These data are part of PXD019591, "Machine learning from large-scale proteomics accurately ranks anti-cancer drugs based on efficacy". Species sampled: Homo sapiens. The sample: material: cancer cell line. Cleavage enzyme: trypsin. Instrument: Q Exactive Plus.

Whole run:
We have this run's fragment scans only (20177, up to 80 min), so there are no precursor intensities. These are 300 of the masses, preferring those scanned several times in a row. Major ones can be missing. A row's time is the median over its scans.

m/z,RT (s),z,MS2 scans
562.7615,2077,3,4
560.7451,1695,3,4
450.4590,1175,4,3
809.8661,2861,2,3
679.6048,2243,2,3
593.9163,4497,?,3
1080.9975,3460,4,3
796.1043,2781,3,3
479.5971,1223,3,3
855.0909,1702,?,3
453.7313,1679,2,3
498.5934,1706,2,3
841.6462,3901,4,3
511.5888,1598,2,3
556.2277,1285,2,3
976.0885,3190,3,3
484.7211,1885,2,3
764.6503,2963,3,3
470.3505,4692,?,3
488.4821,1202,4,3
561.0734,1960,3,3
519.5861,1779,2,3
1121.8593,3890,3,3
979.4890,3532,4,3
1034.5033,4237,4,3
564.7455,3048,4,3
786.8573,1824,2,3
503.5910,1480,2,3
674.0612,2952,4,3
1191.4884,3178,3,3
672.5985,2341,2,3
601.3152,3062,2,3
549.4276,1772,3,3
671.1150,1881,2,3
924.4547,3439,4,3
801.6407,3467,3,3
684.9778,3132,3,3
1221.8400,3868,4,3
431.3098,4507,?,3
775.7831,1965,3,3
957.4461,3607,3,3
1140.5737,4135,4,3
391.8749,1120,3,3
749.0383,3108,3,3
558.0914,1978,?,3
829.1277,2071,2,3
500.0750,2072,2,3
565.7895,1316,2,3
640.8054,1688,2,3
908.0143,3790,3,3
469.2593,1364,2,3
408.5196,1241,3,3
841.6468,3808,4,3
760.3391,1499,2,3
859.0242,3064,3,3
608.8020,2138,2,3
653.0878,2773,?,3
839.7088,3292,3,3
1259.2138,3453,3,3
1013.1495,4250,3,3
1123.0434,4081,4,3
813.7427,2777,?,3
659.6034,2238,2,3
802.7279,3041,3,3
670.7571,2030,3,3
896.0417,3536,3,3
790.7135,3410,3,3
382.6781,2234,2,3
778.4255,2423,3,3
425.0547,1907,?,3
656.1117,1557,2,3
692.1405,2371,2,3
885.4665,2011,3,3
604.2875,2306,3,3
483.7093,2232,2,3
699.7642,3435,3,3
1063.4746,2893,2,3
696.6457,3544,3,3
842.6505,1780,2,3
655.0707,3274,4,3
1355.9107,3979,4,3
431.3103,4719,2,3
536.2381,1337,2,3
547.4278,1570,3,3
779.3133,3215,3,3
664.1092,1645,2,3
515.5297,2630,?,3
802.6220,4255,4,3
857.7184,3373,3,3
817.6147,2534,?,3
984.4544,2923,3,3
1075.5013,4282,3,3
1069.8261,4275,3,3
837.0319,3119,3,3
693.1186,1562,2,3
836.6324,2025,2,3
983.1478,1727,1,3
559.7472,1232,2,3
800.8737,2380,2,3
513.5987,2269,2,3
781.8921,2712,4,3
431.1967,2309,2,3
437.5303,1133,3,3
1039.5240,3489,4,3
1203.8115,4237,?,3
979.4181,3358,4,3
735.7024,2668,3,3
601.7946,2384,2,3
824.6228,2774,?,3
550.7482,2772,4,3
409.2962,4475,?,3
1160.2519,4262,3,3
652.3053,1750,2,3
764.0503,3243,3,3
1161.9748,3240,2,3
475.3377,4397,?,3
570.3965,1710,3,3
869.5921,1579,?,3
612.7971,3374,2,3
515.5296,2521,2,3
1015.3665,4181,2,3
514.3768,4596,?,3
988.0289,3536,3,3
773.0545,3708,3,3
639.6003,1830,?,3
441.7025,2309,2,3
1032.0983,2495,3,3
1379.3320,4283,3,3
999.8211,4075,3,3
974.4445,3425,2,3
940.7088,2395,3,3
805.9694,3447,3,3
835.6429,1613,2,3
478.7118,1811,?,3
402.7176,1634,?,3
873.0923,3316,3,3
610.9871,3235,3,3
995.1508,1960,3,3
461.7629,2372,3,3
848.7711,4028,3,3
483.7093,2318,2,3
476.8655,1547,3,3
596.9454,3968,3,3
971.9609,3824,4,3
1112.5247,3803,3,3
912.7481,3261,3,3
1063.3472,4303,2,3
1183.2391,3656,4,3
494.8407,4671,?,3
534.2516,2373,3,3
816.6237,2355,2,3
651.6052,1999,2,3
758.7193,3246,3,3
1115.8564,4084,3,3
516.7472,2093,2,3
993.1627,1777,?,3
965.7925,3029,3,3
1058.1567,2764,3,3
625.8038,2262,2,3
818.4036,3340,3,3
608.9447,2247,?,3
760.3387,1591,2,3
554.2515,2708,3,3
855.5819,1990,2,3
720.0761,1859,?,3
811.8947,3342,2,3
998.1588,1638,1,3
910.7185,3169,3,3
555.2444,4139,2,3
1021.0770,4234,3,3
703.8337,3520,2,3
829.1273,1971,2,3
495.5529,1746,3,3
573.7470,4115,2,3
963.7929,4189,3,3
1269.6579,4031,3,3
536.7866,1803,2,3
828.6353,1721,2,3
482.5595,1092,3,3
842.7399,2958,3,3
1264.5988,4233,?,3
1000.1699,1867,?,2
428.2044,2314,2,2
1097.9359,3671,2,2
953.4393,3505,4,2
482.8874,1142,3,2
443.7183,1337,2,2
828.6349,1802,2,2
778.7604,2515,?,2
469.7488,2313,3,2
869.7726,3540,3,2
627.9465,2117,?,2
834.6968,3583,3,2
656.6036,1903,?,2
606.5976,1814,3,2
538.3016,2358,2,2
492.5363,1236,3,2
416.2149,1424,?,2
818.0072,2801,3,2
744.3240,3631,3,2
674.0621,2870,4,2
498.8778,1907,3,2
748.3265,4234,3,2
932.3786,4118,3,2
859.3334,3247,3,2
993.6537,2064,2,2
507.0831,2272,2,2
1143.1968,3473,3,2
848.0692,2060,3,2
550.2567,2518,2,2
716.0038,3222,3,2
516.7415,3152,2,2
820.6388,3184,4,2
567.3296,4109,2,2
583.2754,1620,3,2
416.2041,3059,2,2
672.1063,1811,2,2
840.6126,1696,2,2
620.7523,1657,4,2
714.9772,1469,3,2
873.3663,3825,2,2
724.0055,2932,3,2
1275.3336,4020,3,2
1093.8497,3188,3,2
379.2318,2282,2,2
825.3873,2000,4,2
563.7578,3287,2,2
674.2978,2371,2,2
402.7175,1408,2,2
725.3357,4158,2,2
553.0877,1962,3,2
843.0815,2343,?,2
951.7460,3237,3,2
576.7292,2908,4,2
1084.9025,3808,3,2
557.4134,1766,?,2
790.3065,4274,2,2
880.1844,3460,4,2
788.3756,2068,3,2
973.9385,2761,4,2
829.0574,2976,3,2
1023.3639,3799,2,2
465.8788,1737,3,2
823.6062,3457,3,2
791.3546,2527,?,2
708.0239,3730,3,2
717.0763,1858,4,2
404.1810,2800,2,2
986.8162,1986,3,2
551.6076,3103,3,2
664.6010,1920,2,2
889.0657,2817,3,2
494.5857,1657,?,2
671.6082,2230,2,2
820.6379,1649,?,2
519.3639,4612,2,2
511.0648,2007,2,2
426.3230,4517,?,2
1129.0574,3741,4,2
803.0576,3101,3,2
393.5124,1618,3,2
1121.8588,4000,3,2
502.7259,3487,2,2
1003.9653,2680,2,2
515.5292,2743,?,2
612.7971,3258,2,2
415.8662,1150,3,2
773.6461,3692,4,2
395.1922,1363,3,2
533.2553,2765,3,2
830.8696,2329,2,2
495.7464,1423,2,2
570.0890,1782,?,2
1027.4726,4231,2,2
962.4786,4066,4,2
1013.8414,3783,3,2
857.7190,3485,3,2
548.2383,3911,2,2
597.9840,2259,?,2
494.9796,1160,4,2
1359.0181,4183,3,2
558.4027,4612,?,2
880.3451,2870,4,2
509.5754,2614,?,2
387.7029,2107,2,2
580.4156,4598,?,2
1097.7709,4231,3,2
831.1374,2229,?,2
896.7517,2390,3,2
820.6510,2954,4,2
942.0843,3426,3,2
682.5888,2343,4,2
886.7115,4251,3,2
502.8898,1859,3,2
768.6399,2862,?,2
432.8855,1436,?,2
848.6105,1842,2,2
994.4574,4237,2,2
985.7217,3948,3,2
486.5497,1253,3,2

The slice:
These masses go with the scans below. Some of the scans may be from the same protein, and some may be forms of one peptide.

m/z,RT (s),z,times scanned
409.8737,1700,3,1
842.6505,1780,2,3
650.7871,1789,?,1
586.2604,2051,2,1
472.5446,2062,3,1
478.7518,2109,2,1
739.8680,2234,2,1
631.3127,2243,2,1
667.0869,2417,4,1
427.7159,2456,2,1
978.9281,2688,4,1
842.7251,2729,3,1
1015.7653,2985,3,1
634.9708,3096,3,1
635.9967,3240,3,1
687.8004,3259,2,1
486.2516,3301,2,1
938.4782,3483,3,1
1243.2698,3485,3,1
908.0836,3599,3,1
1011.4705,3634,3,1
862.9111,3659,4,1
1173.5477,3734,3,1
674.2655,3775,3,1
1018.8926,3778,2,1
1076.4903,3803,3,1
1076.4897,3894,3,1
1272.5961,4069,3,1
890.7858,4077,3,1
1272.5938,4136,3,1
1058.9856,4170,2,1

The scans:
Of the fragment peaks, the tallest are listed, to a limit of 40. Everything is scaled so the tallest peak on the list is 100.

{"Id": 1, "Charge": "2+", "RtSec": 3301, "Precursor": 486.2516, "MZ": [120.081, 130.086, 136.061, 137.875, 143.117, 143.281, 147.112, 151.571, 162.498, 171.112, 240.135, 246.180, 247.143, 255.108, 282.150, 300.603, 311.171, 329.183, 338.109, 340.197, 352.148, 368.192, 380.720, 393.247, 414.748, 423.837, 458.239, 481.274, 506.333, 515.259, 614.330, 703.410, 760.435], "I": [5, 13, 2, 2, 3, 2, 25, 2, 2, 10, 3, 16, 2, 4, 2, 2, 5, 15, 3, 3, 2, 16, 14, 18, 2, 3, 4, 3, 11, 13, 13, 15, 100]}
Suggested sequence: LGS(ph)QIFVK [secure, 99%]
Marked peaks: 120.081 F immonium | 130.086 y1-NH3 | 143.117 a2 | 147.112 y1 | 171.112 b2 | 240.135 b3-H3PO4 | 246.180 y2 | 247.143 internal FV | 338.109 b3 | 368.192 b4-H3PO4 | 380.720 y7-H3PO4²⁺ | 393.247 y3 | 481.274 b5-H3PO4 | 506.333 y4 | 703.410 y6-H3PO4 | 760.435 y7-H3PO4

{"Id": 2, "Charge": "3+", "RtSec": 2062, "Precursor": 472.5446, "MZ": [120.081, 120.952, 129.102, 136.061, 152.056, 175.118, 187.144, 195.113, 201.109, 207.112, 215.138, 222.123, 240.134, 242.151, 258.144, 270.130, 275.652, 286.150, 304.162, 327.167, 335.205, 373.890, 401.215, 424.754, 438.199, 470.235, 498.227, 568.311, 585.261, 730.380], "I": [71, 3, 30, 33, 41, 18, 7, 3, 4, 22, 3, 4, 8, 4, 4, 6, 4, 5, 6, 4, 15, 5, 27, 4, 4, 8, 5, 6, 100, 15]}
Suggested sequence: EKLQSFDS(ph)PER [secure, 99%]
Marked peaks: 120.081 F immonium | 175.118 y1 | 201.109 y3²⁺ | 240.134 b2-H2O | 242.151 internal LQ | 258.144 b2 | 286.150 y2-H2O | 304.162 y2 | 401.215 y3 | 470.235 y4-H3PO4 | 568.311 b5-H2O | 585.261 y5-H3PO4

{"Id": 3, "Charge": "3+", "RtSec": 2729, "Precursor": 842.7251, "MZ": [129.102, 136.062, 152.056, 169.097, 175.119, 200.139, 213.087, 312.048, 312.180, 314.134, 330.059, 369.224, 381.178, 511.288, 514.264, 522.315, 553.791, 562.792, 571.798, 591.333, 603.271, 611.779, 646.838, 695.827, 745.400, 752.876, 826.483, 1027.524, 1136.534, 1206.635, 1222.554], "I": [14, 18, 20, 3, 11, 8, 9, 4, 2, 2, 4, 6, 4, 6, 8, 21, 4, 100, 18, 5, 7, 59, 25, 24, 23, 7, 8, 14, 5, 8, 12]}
Suggested sequence: AKS(ph)ELTLTPDPAPPMAHS(ph)PLHR [favoured, 65%]; or AKSELTLT(ph)PDPAPPMAHS(ph)PLHR [outside chance, 15%]; or AKSELT(ph)LTPDPAPPMAHS(ph)PLHR [outside chance, 5%]
Marked peaks for the first candidate: 169.097 internal PA | 175.119 y1 | 200.139 b2 | 213.087 internal PD | 312.180 y2 | 314.134 internal TPD | 381.178 internal PDPA | 511.288 b5-H3PO4 | 514.264 y9-H3PO4²⁺ | 522.315 y4 | 562.792 y10-H3PO4²⁺ | 591.333 y5-H3PO4 | 603.271 y10-NH3²⁺ | 611.779 y10²⁺ | 646.838 y12-H3PO4²⁺ | 695.827 y12²⁺ | 752.876 y14-H3PO4²⁺ | 1027.524 y9-H3PO4 | 1136.534 b10 | 1206.635 b12-H3PO4 | 1222.554 y10

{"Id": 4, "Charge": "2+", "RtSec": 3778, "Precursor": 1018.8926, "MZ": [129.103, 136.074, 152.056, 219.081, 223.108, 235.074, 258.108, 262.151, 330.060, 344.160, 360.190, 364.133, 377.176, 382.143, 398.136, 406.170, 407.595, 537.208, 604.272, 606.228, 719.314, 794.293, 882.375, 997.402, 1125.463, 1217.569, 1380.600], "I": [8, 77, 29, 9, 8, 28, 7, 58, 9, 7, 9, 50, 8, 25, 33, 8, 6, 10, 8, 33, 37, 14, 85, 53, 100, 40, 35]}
Suggested sequence: M(ox)SYLTAMGADYLS(ph)C(cam)DSR [secure, 99%]
Marked peaks: 136.074 Y immonium | 235.074 b2 | 262.151 y2 | 377.176 y3 | 398.136 b3 | 537.208 y4 | 606.228 y5-H3PO4 | 719.314 y6-H3PO4 | 882.375 y7-H3PO4 | 997.402 y8-H3PO4 | 1125.463 y10-H3PO4

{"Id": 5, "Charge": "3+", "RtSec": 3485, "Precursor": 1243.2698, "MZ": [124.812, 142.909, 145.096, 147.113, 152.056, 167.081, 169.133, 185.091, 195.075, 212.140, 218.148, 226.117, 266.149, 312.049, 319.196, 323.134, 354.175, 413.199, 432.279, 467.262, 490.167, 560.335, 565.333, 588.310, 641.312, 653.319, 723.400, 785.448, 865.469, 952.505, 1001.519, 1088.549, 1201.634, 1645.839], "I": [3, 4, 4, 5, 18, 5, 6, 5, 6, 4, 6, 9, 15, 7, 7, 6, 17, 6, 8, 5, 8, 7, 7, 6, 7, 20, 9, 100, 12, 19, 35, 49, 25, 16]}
Suggested sequence: LVSPPASAAASSPSSSPS(ph)PQPVSELDLSSEPQQLTAK [outside chance, 35%]; or LVSPPASAAASSPSSS(ph)PSPQPVSELDLSSEPQQLTAK [outside chance, 30%]; or LVSPPASAAASS(ph)PSSSPSPQPVSELDLSSEPQQLTAK [outside chance, 10%]; or LVSPPASAAASSPSS(ph)SPSPQPVSELDLSSEPQQLTAK [outside chance, 5%]
Marked peaks for the first candidate: 147.113 y1 | 167.081 internal SP-H2O | 185.091 internal SP | 218.148 y2 | 226.117 internal PQ | 266.149 internal PPA | 319.196 y3 | 354.175 internal PQQ | 413.199 internal PVSE | 432.279 y4 | 467.262 internal PQQL | 490.167 internal PS(ph)PQ | 560.335 y5 | 565.333 b6 | 641.312 internal PVSELD | 723.400 b8 | 785.448 y7 | 865.469 b10 | 952.505 b11 | 1001.519 y9 | 1088.549 y10 | 1201.634 y11 | 1645.839 y15

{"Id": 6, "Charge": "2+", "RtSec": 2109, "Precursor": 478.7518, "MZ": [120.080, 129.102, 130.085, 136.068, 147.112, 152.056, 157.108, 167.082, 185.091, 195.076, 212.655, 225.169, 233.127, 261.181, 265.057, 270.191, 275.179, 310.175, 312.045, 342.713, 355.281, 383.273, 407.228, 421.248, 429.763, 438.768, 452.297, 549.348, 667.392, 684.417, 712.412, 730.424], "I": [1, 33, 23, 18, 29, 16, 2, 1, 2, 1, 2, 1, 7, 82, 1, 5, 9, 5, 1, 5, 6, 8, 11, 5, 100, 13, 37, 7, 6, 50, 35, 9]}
Suggested sequence: RLIS(ph)PYK [probable, 90%]
Marked peaks: 129.102 y1-H2O | 130.085 y1-NH3 | 147.112 y1 | 265.057 internal S(ph)P | 270.191 b2 | 275.179 b5-H3PO4²⁺ | 310.175 y2 | 355.281 a3 | 383.273 b3 | 407.228 y3 | 429.763 precursor-H3PO4²⁺ | 452.297 b4-H3PO4 | 549.348 b5-H3PO4 | 712.412 b6-H3PO4

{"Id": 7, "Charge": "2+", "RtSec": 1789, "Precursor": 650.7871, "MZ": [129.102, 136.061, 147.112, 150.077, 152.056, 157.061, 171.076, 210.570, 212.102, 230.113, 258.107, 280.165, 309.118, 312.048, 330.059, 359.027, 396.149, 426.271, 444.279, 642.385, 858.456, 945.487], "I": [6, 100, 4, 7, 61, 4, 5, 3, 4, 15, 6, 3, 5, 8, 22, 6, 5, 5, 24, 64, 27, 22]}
Suggested sequence: S(ph)STSSEPTPTVK [uncertain, 50%]; or SS(ph)TSSEPTPTVK [uncertain, 45%]
Marked peaks for the first candidate: 129.102 y1-H2O | 147.112 y1 | 157.061 b2-H3PO4 | 258.107 b3-H3PO4 | 426.271 y4-H2O | 444.279 y4 | 642.385 y6 | 858.456 y8 | 945.487 y9

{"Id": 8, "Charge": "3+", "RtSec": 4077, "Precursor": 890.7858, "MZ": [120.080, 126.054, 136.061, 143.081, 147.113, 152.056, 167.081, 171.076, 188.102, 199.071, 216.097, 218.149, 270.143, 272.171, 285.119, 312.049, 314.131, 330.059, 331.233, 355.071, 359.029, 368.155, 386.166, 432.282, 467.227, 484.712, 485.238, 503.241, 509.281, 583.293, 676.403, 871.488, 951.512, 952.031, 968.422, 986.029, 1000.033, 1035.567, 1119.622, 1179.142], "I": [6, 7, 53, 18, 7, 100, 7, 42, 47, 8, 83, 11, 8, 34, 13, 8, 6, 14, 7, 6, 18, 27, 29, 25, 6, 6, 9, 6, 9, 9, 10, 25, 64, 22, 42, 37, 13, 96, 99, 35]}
Suggested sequence: NTSTVVS(ph)PSLLEKDPAFQMITIAK [probable, 90%]
Marked peaks: 120.080 F immonium | 147.113 y1 | 188.102 a2 | 199.071 b2-NH3 | 216.097 b2 | 218.149 y2 | 285.119 b3-H2O | 331.233 y3 | 386.166 b4-H2O | 432.282 y4 | 485.238 b5-H2O | 503.241 b5 | 676.403 y6 | 951.512 y17²⁺ | 986.029 y18-H3PO4²⁺ | 1035.567 y19-H3PO4²⁺ | 1119.622 y10 | 1179.142 y22-H3PO4²⁺

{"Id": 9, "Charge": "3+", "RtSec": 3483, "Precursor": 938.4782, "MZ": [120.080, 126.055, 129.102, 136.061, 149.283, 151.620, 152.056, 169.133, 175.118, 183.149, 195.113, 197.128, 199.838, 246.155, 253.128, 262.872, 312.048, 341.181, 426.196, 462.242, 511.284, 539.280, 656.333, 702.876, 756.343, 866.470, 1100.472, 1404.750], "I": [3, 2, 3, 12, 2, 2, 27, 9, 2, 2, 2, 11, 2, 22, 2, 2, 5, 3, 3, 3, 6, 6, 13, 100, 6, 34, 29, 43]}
Suggested sequence: AALHS(ph)PVSEGAPVIPPSSGLPLPTPDAR [probable, 90%]
Marked peaks: 169.133 internal PV-CO | 175.118 y1 | 195.113 internal PP | 197.128 internal PV | 246.155 y2 | 426.196 internal PPSSG | 462.242 b5-H3PO4 | 539.280 internal PPSSGL | 656.333 y6 | 702.876 y14²⁺ | 756.343 b7 | 866.470 y8 | 1100.472 b11 | 1404.750 y14

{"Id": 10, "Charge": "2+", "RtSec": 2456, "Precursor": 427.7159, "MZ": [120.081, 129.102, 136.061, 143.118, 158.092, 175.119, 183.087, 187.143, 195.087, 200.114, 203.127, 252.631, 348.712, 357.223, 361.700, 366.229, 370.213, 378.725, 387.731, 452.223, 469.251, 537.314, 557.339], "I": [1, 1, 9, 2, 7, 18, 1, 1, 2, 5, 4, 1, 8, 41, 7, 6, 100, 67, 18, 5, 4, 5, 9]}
Suggested sequence: no reliable match

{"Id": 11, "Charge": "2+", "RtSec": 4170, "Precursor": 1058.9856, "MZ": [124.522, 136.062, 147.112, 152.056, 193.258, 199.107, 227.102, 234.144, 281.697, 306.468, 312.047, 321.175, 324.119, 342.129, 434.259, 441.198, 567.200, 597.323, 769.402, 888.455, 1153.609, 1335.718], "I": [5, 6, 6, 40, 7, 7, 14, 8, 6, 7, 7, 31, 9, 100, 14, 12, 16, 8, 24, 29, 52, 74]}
Suggested sequence: ENPEDVLS(ph)PTSVATYLSSK [secure, 99%]
Marked peaks: 147.112 y1 | 199.107 internal PT | 227.102 internal PE | 234.144 y2 | 321.175 y3 | 324.119 b3-NH3 | 342.129 internal PED | 434.259 y4 | 441.198 internal PEDV | 567.200 b5-H2O | 597.323 y5 | 769.402 y7 | 888.455 y17-H3PO4²⁺ | 1153.609 y11 | 1335.718 y13-H3PO4

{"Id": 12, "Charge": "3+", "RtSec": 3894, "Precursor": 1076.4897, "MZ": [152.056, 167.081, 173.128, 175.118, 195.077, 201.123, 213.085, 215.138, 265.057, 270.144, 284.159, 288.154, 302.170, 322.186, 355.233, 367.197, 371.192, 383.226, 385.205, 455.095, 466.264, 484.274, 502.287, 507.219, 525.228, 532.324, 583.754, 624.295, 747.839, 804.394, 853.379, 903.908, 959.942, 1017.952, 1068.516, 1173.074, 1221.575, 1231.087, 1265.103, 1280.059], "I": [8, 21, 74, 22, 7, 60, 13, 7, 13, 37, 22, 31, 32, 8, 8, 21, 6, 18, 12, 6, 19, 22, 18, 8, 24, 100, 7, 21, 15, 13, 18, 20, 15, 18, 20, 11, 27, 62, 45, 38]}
Suggested sequence: TVSLTPS(ph)PTTQVETPDLVDHDNTS(ph)PLFR [favoured, 65%]; or TVSLTPSPT(ph)TQVETPDLVDHDNTS(ph)PLFR [outside chance, 5%]; or TVSLTPS(ph)PTTQVETPDLVDHDNT(ph)SPLFR [outside chance, 5%]; or TVSLTPSPTT(ph)QVETPDLVDHDNTS(ph)PLFR [outside chance, 5%]
Marked peaks for the first candidate: 173.128 a2 | 175.118 y1 | 201.123 b2 | 213.085 internal PD | 215.138 internal LT | 265.057 internal PS(ph) | 270.144 b3-H2O | 284.159 internal SLT-H2O | 288.154 b3 | 302.170 internal SLT | 322.186 y2 | 383.226 b4-H2O | 484.274 b5-H2O | 502.287 b5 | 532.324 y4 | 583.754 y9²⁺ | 804.394 y14-H3PO4²⁺ | 853.379 y14²⁺ | 903.908 y15²⁺ | 1017.952 y17²⁺ | 1068.516 y9-H3PO4

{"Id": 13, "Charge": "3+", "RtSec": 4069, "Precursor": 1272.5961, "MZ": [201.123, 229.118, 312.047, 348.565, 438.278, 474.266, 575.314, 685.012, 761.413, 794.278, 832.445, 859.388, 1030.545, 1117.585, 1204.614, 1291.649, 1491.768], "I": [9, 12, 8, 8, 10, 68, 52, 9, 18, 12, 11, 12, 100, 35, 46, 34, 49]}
Suggested sequence: DISAQEGASPASLMAMGTTS(ph)PQLSLSSSPTASVTPTTR [uncertain, 60%]; or DISAQEGASPAS(ph)LMAMGTTSPQLSLSSSPTASVTPTTR [outside chance, 10%]; or DISAQEGASPASLMAMGTT(ph)SPQLSLSSSPTASVTPTTR [outside chance, 5%]; or DISAQEGAS(ph)PASLMAMGTTSPQLSLSSSPTASVTPTTR [outside chance, 5%]
Marked peaks for the first candidate: 201.123 a2 | 229.118 b2 | 474.266 y4 | 575.314 y5 | 761.413 y7 | 832.445 y8 | 859.388 b9 | 1030.545 y10 | 1117.585 y11 | 1204.614 y12 | 1291.649 y13 | 1491.768 y15

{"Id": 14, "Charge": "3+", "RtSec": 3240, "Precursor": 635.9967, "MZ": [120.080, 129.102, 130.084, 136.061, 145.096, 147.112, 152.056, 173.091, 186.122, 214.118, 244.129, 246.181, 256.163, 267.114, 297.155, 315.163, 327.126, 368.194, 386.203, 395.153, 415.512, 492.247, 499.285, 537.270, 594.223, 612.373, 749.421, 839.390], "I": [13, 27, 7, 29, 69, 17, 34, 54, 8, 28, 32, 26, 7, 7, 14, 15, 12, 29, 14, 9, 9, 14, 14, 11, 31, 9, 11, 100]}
Suggested sequence: TAAAAIILNNNPSYMDVK [secure, 99%]
Marked peaks: 129.102 y1-H2O | 130.084 y1-NH3 | 145.096 a2 | 147.112 y1 | 173.091 b2 | 214.118 internal AAA | 244.129 b3 | 246.181 y2 | 256.163 internal AAI | 297.155 b4-H2O | 315.163 b4 | 368.194 b5-H2O | 386.203 b5 | 492.247 y4 | 499.285 b6 | 594.223 internal PSYMD | 612.373 b7 | 839.390 y7

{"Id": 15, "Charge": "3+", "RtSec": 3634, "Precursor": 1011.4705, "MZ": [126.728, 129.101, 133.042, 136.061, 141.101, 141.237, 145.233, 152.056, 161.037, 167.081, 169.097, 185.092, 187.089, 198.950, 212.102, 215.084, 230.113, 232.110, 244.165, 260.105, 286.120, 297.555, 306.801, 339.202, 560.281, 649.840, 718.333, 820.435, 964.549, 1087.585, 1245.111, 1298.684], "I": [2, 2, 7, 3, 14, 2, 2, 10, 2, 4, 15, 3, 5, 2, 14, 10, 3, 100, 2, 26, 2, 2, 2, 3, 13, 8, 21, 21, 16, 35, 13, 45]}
Suggested sequence: C(cam)VPAPGAGASGGTS(ph)PSATQPNPAVFIFEHK [outside chance, 35%]; or C(cam)VPAPGAGASGGTSPS(ph)ATQPNPAVFIFEHK [outside chance, 10%]; or C(cam)VPAPGAGAS(ph)GGTSPSATQPNPAVFIFEHK [outside chance, 5%]; or C(cam)VPAPGAGASGGT(ph)SPSATQPNPAVFIFEHK [outside chance, 5%]
Marked peaks for the first candidate: 129.101 y1-H2O | 133.042 a1 | 141.101 internal PA-CO | 167.081 internal PS-H2O | 169.097 internal PA | 185.092 internal PS | 212.102 internal PN | 230.113 internal TQ | 232.110 a2 | 260.105 b2 | 560.281 y4 | 649.840 y11²⁺ | 820.435 y6 | 1087.585 y9 | 1298.684 y11

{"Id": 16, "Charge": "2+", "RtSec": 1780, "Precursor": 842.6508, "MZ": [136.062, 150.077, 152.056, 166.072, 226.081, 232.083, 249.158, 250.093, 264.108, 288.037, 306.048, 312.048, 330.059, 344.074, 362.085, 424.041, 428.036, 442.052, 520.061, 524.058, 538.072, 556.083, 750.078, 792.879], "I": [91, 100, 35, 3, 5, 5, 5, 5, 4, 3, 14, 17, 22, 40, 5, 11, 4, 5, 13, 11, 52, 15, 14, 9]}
Suggested sequence: unassigned

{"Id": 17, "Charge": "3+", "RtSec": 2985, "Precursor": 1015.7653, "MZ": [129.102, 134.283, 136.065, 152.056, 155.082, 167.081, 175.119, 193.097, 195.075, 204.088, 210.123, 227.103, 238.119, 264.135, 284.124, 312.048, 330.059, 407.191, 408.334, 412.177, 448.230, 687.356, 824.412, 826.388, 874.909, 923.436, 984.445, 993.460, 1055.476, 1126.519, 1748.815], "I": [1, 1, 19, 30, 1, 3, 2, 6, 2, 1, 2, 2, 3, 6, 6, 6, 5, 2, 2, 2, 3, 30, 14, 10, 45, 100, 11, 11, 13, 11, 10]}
Suggested sequence: GYDSGPEGGAAAS(ph)PPPDAELAAC(cam)HPAAWSR [favoured, 75%]; or GYDS(ph)GPEGGAAASPPPDAELAAC(cam)HPAAWSR [outside chance, 10%]
Marked peaks for the first candidate: 155.082 internal GP | 175.119 y1 | 193.097 a2 | 227.103 internal PE | 284.124 internal GPE | 407.191 internal PPPD | 448.230 y3 | 687.356 y6 | 824.412 y7 | 826.388 y15²⁺ | 874.909 y16²⁺ | 923.436 y17²⁺ | 984.445 y8 | 993.460 y19-H3PO4²⁺ | 1055.476 y9 | 1126.519 y10 | 1748.815 y16

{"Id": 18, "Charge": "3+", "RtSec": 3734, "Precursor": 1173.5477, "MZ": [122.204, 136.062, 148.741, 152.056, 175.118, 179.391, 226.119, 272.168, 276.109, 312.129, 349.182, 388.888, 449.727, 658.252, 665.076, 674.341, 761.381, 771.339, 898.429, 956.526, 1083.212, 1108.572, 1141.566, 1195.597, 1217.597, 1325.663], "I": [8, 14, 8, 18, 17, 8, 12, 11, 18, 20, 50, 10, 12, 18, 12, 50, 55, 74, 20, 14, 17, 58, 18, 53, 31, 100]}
Suggested sequence: SSHYGGS(ph)LPNVNQIGSGLAEFQSPLHSPLDSSR [favoured, 70%]; or SS(ph)HYGGSLPNVNQIGSGLAEFQSPLHSPLDSSR [outside chance, 10%]; or S(ph)SHYGGSLPNVNQIGSGLAEFQSPLHSPLDSSR [outside chance, 5%]
Marked peaks for the first candidate: 175.118 y1 | 312.129 b3 | 349.182 y3 | 449.727 y8²⁺ | 658.252 b7-H3PO4 | 674.341 y6 | 761.381 y7 | 771.339 b8-H3PO4 | 898.429 y8 | 1108.572 y10 | 1195.597 y11 | 1325.663 y25²⁺

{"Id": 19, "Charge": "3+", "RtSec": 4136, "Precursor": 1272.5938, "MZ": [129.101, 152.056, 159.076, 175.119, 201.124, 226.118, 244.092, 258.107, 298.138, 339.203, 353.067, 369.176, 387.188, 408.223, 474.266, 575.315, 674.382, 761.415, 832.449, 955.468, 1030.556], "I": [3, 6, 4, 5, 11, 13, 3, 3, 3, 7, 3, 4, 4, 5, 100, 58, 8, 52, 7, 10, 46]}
Suggested sequence: DISAQEGASPASLMAMGTTSPQLSLSSS(ph)PTASVTPTTR [uncertain, 40%]; or DISAQEGASPASLMAMGTTSPQLSLS(ph)SSPTASVTPTTR [outside chance, 10%]; or DISAQEGASPASLMAMGTTSPQLSLSS(ph)SPTASVTPTTR [outside chance, 5%]
Marked peaks for the first candidate: 159.076 internal SA | 175.119 y1 | 201.124 a2 | 226.118 internal PQ | 258.107 internal QE | 298.138 b3-H2O | 339.203 internal PQL | 369.176 b4-H2O | 387.188 b4 | 474.266 y4 | 575.315 y5 | 674.382 y6 | 761.415 y7 | 832.449 y8 | 955.468 y18²⁺ | 1030.556 y10

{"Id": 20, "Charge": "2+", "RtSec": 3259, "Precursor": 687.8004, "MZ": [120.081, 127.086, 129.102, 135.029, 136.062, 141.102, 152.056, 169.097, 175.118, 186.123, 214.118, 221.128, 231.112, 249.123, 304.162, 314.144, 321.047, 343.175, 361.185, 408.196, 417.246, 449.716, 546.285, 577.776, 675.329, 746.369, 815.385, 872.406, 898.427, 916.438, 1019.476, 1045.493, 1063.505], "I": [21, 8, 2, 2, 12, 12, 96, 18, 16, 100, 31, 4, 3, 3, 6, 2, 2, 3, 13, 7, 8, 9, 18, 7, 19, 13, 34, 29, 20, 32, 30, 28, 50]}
Suggested sequence: NVFTS(ph)AEELER [secure, 98%]
Marked peaks: 120.081 F immonium | 175.118 y1 | 186.123 a2 | 214.118 b2 | 221.128 internal FT-CO | 231.112 internal FT-H2O | 249.123 internal FT | 304.162 y2 | 343.175 b3-H2O | 361.185 b3 | 408.196 y7-H3PO4²⁺ | 417.246 y3 | 546.285 y4 | 675.329 y5 | 746.369 y6 | 815.385 y7-H3PO4 | 916.438 y8-H3PO4 | 1063.505 y9-H3PO4

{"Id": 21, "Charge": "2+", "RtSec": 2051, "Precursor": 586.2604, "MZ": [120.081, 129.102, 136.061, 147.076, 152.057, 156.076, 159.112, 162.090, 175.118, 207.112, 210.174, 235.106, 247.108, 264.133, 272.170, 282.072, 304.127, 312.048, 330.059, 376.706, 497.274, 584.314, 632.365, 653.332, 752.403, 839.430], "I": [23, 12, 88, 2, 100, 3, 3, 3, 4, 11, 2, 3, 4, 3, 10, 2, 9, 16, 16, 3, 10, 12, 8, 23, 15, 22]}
Suggested sequence: FSSVS(ph)SPQPR [probable, 95%]
Marked peaks: 120.081 F immonium | 175.118 y1 | 207.112 a2 | 235.106 b2 | 272.170 y2 | 304.127 b3-H2O | 376.706 y7-H3PO4²⁺ | 497.274 y4 | 584.314 y5 | 653.332 y6-H3PO4 | 752.403 y7-H3PO4 | 839.430 y8-H3PO4

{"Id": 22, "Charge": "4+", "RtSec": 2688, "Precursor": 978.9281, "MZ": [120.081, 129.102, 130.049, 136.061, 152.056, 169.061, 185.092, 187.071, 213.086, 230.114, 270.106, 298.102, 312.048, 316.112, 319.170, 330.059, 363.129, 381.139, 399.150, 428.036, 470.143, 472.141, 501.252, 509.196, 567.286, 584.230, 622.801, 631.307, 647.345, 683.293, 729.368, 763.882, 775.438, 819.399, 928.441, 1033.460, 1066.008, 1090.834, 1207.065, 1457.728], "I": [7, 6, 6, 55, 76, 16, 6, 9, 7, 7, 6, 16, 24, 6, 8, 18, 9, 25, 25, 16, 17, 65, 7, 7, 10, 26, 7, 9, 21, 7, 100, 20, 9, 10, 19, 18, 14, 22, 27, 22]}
Suggested sequence: EGETQGVAFEHESPADFQNSQS(ph)PVQDQDKSQLSGR [probable, 85%]; or EGETQGVAFEHESPADFQNS(ph)QSPVQDQDKSQLSGR [outside chance, 5%]
Marked peaks for the first candidate: 120.081 F immonium | 169.061 b2-H2O | 185.092 internal SP | 187.071 b2 | 230.114 internal TQ | 298.102 b3-H2O | 316.112 b3 | 319.170 y3 | 399.150 b4-H2O | 501.252 y9-NH3²⁺ | 584.230 b6-H2O | 631.307 y11²⁺ | 647.345 y6 | 683.293 b7-H2O | 729.368 y13²⁺ | 763.882 y14-H3PO4²⁺ | 775.438 y7 | 928.441 y17-H3PO4²⁺ | 1066.008 y19-H3PO4²⁺ | 1457.728 y13

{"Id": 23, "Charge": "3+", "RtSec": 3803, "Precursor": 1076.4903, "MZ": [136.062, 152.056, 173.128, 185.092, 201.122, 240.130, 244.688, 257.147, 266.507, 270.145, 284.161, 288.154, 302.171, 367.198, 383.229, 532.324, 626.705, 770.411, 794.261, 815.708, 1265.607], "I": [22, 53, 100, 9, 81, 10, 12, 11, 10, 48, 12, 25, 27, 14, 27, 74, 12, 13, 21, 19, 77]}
Suggested sequence: TVSLTPS(ph)PTTQVETPDLVDHDNTS(ph)PLFR [outside chance, 25%]; or TVSLTPSPTTQVET(ph)PDLVDHDNTS(ph)PLFR [outside chance, 10%]
Marked peaks for the first candidate: 173.128 a2 | 201.122 b2 | 270.145 b3-H2O | 284.161 internal SLT-H2O | 288.154 b3 | 302.171 internal SLT | 383.229 b4-H2O | 532.324 y4

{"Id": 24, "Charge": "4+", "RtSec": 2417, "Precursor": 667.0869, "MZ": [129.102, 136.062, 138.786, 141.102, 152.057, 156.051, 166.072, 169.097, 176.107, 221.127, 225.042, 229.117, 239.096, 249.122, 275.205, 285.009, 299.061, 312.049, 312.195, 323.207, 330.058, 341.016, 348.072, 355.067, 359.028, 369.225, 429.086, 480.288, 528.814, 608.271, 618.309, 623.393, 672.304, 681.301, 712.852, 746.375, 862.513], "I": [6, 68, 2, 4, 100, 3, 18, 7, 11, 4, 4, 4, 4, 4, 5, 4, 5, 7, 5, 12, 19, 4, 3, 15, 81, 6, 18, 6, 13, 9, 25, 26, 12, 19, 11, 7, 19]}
Suggested sequence: FTPPAESGS(ph)PSKETLPPPAAPPKPGK [outside chance, 35%]; or FTPPAESGSPSKET(ph)LPPPAAPPKPGK [outside chance, 10%]; or FTPPAESGSPS(ph)KETLPPPAAPPKPGK [outside chance, 10%]; or FTPPAES(ph)GSPSKETLPPPAAPPKPGK [outside chance, 5%]
Marked peaks for the first candidate: 129.102 y1-H2O | 221.127 a2 | 249.122 b2 | 312.195 y6²⁺ | 480.288 y10²⁺ | 528.814 y11²⁺ | 623.393 y6 | 862.513 y9

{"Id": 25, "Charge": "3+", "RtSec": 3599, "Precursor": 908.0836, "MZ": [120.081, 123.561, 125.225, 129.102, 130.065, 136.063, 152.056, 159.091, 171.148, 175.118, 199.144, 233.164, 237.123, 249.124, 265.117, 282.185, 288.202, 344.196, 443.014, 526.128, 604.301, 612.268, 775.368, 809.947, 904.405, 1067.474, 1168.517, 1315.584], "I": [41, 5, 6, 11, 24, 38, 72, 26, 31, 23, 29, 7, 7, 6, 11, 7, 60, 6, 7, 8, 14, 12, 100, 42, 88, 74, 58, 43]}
Suggested sequence: VVTEKS(ph)PTDWALFTYEGNSNDIR [favoured, 70%]; or VVT(ph)EKSPTDWALFTYEGNSNDIR [outside chance, 10%]; or VVTEKSPT(ph)DWALFTYEGNSNDIR [outside chance, 10%]
Marked peaks for the first candidate: 120.081 F immonium | 159.091 W immonium | 171.148 a2 | 175.118 y1 | 199.144 b2 | 237.123 internal TY-CO | 249.124 internal FT | 265.117 internal TY | 288.202 y2 | 604.301 y5 | 612.268 b10²⁺ | 775.368 y7 | 904.405 y8 | 1067.474 y9 | 1168.517 y10 | 1315.584 y11

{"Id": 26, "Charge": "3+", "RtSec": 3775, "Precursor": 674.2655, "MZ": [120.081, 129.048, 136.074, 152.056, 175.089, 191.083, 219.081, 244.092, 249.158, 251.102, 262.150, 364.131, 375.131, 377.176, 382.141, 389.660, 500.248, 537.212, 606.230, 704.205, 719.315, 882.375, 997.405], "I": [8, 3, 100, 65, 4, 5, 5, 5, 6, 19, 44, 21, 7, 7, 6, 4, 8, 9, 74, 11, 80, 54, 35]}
Against scan 4, this peptide measures about 16.00 Da lighter. The peaks in common include that scan's y2, y3 and y4. Moved by the same mass: scan 4's b2 to 219.081, b3 to 382.141.
Suggested sequence: MSYLTAMGADYLS(ph)C(cam)DSR [secure, 99%]
Marked peaks: 136.074 Y immonium | 191.083 a2 | 219.081 b2 | 244.092 internal GAD | 251.102 internal SY | 262.150 y2 | 364.131 b3-H2O | 375.131 internal MGAD | 377.176 y3 | 382.141 b3 | 537.212 y4 | 606.230 y5-H3PO4 | 704.205 y5 | 719.315 y6-H3PO4 | 882.375 y7-H3PO4 | 997.405 y8-H3PO4

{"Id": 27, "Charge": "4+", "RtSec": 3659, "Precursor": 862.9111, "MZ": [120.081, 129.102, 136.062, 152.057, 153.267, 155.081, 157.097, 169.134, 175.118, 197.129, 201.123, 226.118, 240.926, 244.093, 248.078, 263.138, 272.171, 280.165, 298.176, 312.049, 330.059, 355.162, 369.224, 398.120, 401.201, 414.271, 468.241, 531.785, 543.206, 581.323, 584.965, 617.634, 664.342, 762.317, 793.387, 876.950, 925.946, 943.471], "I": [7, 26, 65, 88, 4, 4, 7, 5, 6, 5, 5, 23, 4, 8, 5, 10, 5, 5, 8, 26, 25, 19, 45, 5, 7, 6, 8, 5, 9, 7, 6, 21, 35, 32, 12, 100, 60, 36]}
Suggested sequence: GVSALEKEEPDSENIPQELLSNLGHPES(ph)PPR [probable, 90%]
Marked peaks: 129.102 a2 | 157.097 b2 | 175.118 y1 | 201.123 internal LS | 226.118 b3-H2O | 244.093 internal EN | 272.171 y2 | 355.162 internal PQE | 369.224 y3 | 401.201 y7-H3PO4²⁺ | 468.241 internal IPQE | 543.206 internal PDSEN | 617.634 y16³⁺ | 664.342 y6-H3PO4 | 762.317 y6 | 876.950 y16-H3PO4²⁺ | 925.946 y16²⁺ | 943.471 b9

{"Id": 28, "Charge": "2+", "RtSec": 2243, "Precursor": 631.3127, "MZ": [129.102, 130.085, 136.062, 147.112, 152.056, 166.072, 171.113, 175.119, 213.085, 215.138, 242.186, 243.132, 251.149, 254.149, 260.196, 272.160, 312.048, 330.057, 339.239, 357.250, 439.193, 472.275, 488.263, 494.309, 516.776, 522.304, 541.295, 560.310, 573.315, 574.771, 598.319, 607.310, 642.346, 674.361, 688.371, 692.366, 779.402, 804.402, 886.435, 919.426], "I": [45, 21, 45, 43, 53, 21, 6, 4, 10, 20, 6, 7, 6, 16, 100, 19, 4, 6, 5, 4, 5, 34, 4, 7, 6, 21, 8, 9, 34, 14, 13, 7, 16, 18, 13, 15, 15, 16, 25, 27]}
Suggested sequence: IGTLHTS(ph)PDLK [probable, 95%]
Marked peaks: 129.102 y1-H2O | 130.085 y1-NH3 | 147.112 y1 | 171.113 b2 | 213.085 internal PD | 215.138 internal TL | 242.186 y2-H2O | 251.149 internal LH | 254.149 b3-H2O | 260.196 y2 | 272.160 b3 | 439.193 y7²⁺ | 472.275 y4 | 494.309 a5 | 522.304 b5 | 541.295 y5-H3PO4 | 574.771 y10²⁺ | 642.346 y6-H3PO4 | 692.366 b7-H3PO4 | 779.402 y7-H3PO4

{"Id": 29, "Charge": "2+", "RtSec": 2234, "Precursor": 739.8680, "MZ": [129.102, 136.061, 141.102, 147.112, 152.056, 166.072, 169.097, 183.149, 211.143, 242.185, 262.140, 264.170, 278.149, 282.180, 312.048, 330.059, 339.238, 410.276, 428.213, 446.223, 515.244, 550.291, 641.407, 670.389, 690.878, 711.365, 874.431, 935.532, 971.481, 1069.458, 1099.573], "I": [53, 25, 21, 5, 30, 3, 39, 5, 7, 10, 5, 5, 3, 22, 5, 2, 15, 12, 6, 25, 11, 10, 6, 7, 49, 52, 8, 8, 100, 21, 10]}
Suggested sequence: APLKPYPVS(ph)PSDK [secure, 98%]
Marked peaks: 129.102 y1-H2O | 141.102 a2 | 147.112 y1 | 169.097 b2 | 183.149 internal PL-CO | 211.143 internal PL | 242.185 internal LK | 262.140 y2 | 264.170 b3-H2O | 282.180 b3 | 339.238 internal PLK | 410.276 b4 | 428.213 y4-H2O | 446.223 y4 | 515.244 y5-H3PO4 | 550.291 y10-H3PO4²⁺ | 670.389 b6 | 690.878 precursor-H3PO4²⁺ | 711.365 y7-H3PO4 | 874.431 y8-H3PO4 | 935.532 b9-H3PO4 | 971.481 y9-H3PO4 | 1069.458 y9 | 1099.573 y10-H3PO4

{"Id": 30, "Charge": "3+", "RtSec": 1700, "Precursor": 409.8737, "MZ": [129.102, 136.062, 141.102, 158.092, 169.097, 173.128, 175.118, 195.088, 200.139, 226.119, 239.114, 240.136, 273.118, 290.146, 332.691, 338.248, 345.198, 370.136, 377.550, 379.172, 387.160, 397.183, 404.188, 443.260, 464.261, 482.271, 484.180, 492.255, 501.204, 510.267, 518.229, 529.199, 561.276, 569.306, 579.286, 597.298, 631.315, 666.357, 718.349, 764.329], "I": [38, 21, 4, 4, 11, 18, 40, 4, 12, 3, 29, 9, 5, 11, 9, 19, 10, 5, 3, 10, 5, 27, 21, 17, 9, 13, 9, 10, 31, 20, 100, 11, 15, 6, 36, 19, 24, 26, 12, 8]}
Suggested sequence: HTTGLSLNNDR [secure, 99%]
Marked peaks: 158.092 y1-NH3 | 175.118 y1 | 239.114 b2 | 273.118 y2-NH3 | 290.146 y2 | 379.172 b4-H2O | 387.160 y3-NH3 | 397.183 b4 | 404.188 y3 | 482.271 a5 | 492.255 b5-H2O | 501.204 y4-NH3 | 510.267 b5 | 518.229 y4 | 569.306 a6 | 579.286 b6-H2O | 597.298 b6 | 631.315 y5 | 718.349 y6

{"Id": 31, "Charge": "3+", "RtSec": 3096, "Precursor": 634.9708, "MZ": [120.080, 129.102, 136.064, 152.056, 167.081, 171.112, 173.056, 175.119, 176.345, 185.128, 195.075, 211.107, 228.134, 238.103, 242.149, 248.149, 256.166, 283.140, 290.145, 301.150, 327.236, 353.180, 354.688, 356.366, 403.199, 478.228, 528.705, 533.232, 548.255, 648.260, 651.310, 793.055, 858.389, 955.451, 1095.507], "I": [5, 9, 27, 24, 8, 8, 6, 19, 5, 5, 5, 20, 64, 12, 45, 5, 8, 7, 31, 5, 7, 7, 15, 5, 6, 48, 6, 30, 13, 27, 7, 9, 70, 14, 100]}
Suggested sequence: VQVAALQAS(ph)PPLDQDDR [secure, 99%]
Marked peaks: 171.112 internal VA | 175.119 y1 | 185.128 internal AL | 211.107 b2-NH3 | 228.134 b2 | 242.149 internal LQ | 256.166 internal AAL | 290.145 y2 | 478.228 y8²⁺ | 533.232 y4 | 548.255 y10-H3PO4²⁺ | 648.260 y5 | 858.389 y7 | 955.451 y8 | 1095.507 y10-H3PO4

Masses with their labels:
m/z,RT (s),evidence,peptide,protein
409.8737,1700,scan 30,HTTGLSLNNDR,MTTP
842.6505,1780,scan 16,unlabelled,-
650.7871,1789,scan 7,S(ph)STSSEPTPTVK (site uncertain),SPECC1L
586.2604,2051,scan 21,FSSVS(ph)SPQPR,NHSL3
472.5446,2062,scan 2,EKLQSFDS(ph)PER,RBM6
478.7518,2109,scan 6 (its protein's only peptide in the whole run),RLIS(ph)PYK,HAT1 (rests on one peptide)
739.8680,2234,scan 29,APLKPYPVS(ph)PSDK,IARS1
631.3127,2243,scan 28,IGTLHTS(ph)PDLK,HPS5
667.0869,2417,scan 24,FTPPAESGS(ph)PSKETLPPPAAPPKPGK (only a guess),"RAPH1, if the peptide is right"
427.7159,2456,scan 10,unlabelled,-
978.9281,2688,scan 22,EGETQGVAFEHESPADFQNSQS(ph)PVQDQDKSQLSGR (site uncertain),RBM6
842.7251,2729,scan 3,AKS(ph)ELTLTPDPAPPMAHS(ph)PLHR (site uncertain),SPHK2
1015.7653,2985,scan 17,GYDSGPEGGAAAS(ph)PPPDAELAAC(cam)HPAAWSR (site uncertain),PRR36
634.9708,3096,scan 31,VQVAALQAS(ph)PPLDQDDR,TJP2
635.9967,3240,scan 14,TAAAAIILNNNPSYMDVK,MTTP
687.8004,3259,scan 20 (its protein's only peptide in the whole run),NVFTS(ph)AEELER,EVA1A (or a close relative) (rests on one peptide)
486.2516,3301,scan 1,LGS(ph)QIFVK,TJP2
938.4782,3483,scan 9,AALHS(ph)PVSEGAPVIPPSSGLPLPTPDAR,SPHK2
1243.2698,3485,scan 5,LVSPPASAAASSPSSSPS(ph)PQPVSELDLSSEPQQLTAK (only a guess),"LSM14B (or a close relative), if the peptide is right"
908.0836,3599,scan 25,VVTEKS(ph)PTDWALFTYEGNSNDIR (site uncertain),DBNL
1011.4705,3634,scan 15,C(cam)VPAPGAGASGGTS(ph)PSATQPNPAVFIFEHK (only a guess),"TBC1D4, if the peptide is right"
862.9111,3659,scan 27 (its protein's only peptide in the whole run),GVSALEKEEPDSENIPQELLSNLGHPES(ph)PPR,SKP2 (rests on one peptide)
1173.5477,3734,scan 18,SSHYGGS(ph)LPNVNQIGSGLAEFQSPLHSPLDSSR (site uncertain),CRTC2
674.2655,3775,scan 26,MSYLTAMGADYLS(ph)C(cam)DSR,TJP2
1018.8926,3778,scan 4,M(ox)SYLTAMGADYLS(ph)C(cam)DSR,TJP2
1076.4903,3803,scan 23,TVSLTPS(ph)PTTQVETPDLVDHDNTS(ph)PLFR (only a guess),"PTPN12, if the peptide is right"
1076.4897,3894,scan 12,TVSLTPS(ph)PTTQVETPDLVDHDNTS(ph)PLFR (site uncertain),PTPN12
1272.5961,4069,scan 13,DISAQEGASPASLMAMGTTS(ph)PQLSLSSSPTASVTPTTR (site uncertain),SPECC1L
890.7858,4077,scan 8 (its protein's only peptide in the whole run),NTSTVVS(ph)PSLLEKDPAFQMITIAK,STXBP4 (rests on one peptide)
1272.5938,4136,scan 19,DISAQEGASPASLMAMGTTSPQLSLSSS(ph)PTASVTPTTR (only a guess),"SPECC1L, if the peptide is right"
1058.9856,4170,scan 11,ENPEDVLS(ph)PTSVATYLSSK,CDK5RAP2

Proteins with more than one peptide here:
- Scans 1, 4, 26 and 31: 3 peptides of Tight junction protein 2 (TJP2, Q9UDY2). These scans cover residues 122-138, 323-330 and 901-917 of its 1190 residues.
- Scans 2 and 22: 2 peptides of RNA-binding protein 6 (RBM6, P78332). These scans cover residues 341-375 and 1018-1028 of its 1123 residues.
- Scans 3 and 9: 2 peptides of Sphingosine kinase 2 (SPHK2, Q9NRA0). These scans cover residues 397-418 and 480-507 of its 654 residues.
- Scans 7 and 13: 2 peptides of Cytospin-A (SPECC1L, Q69YQ0). These scans cover residues 831-842 and 954-991 of its 1117 residues. Scan 19 may belong here too.
- Scans 14 and 30: 2 peptides of Microsomal triglyceride transfer protein large subunit (MTTP, P55157). These scans cover residues 22-32 and 541-558 of its 894 residues.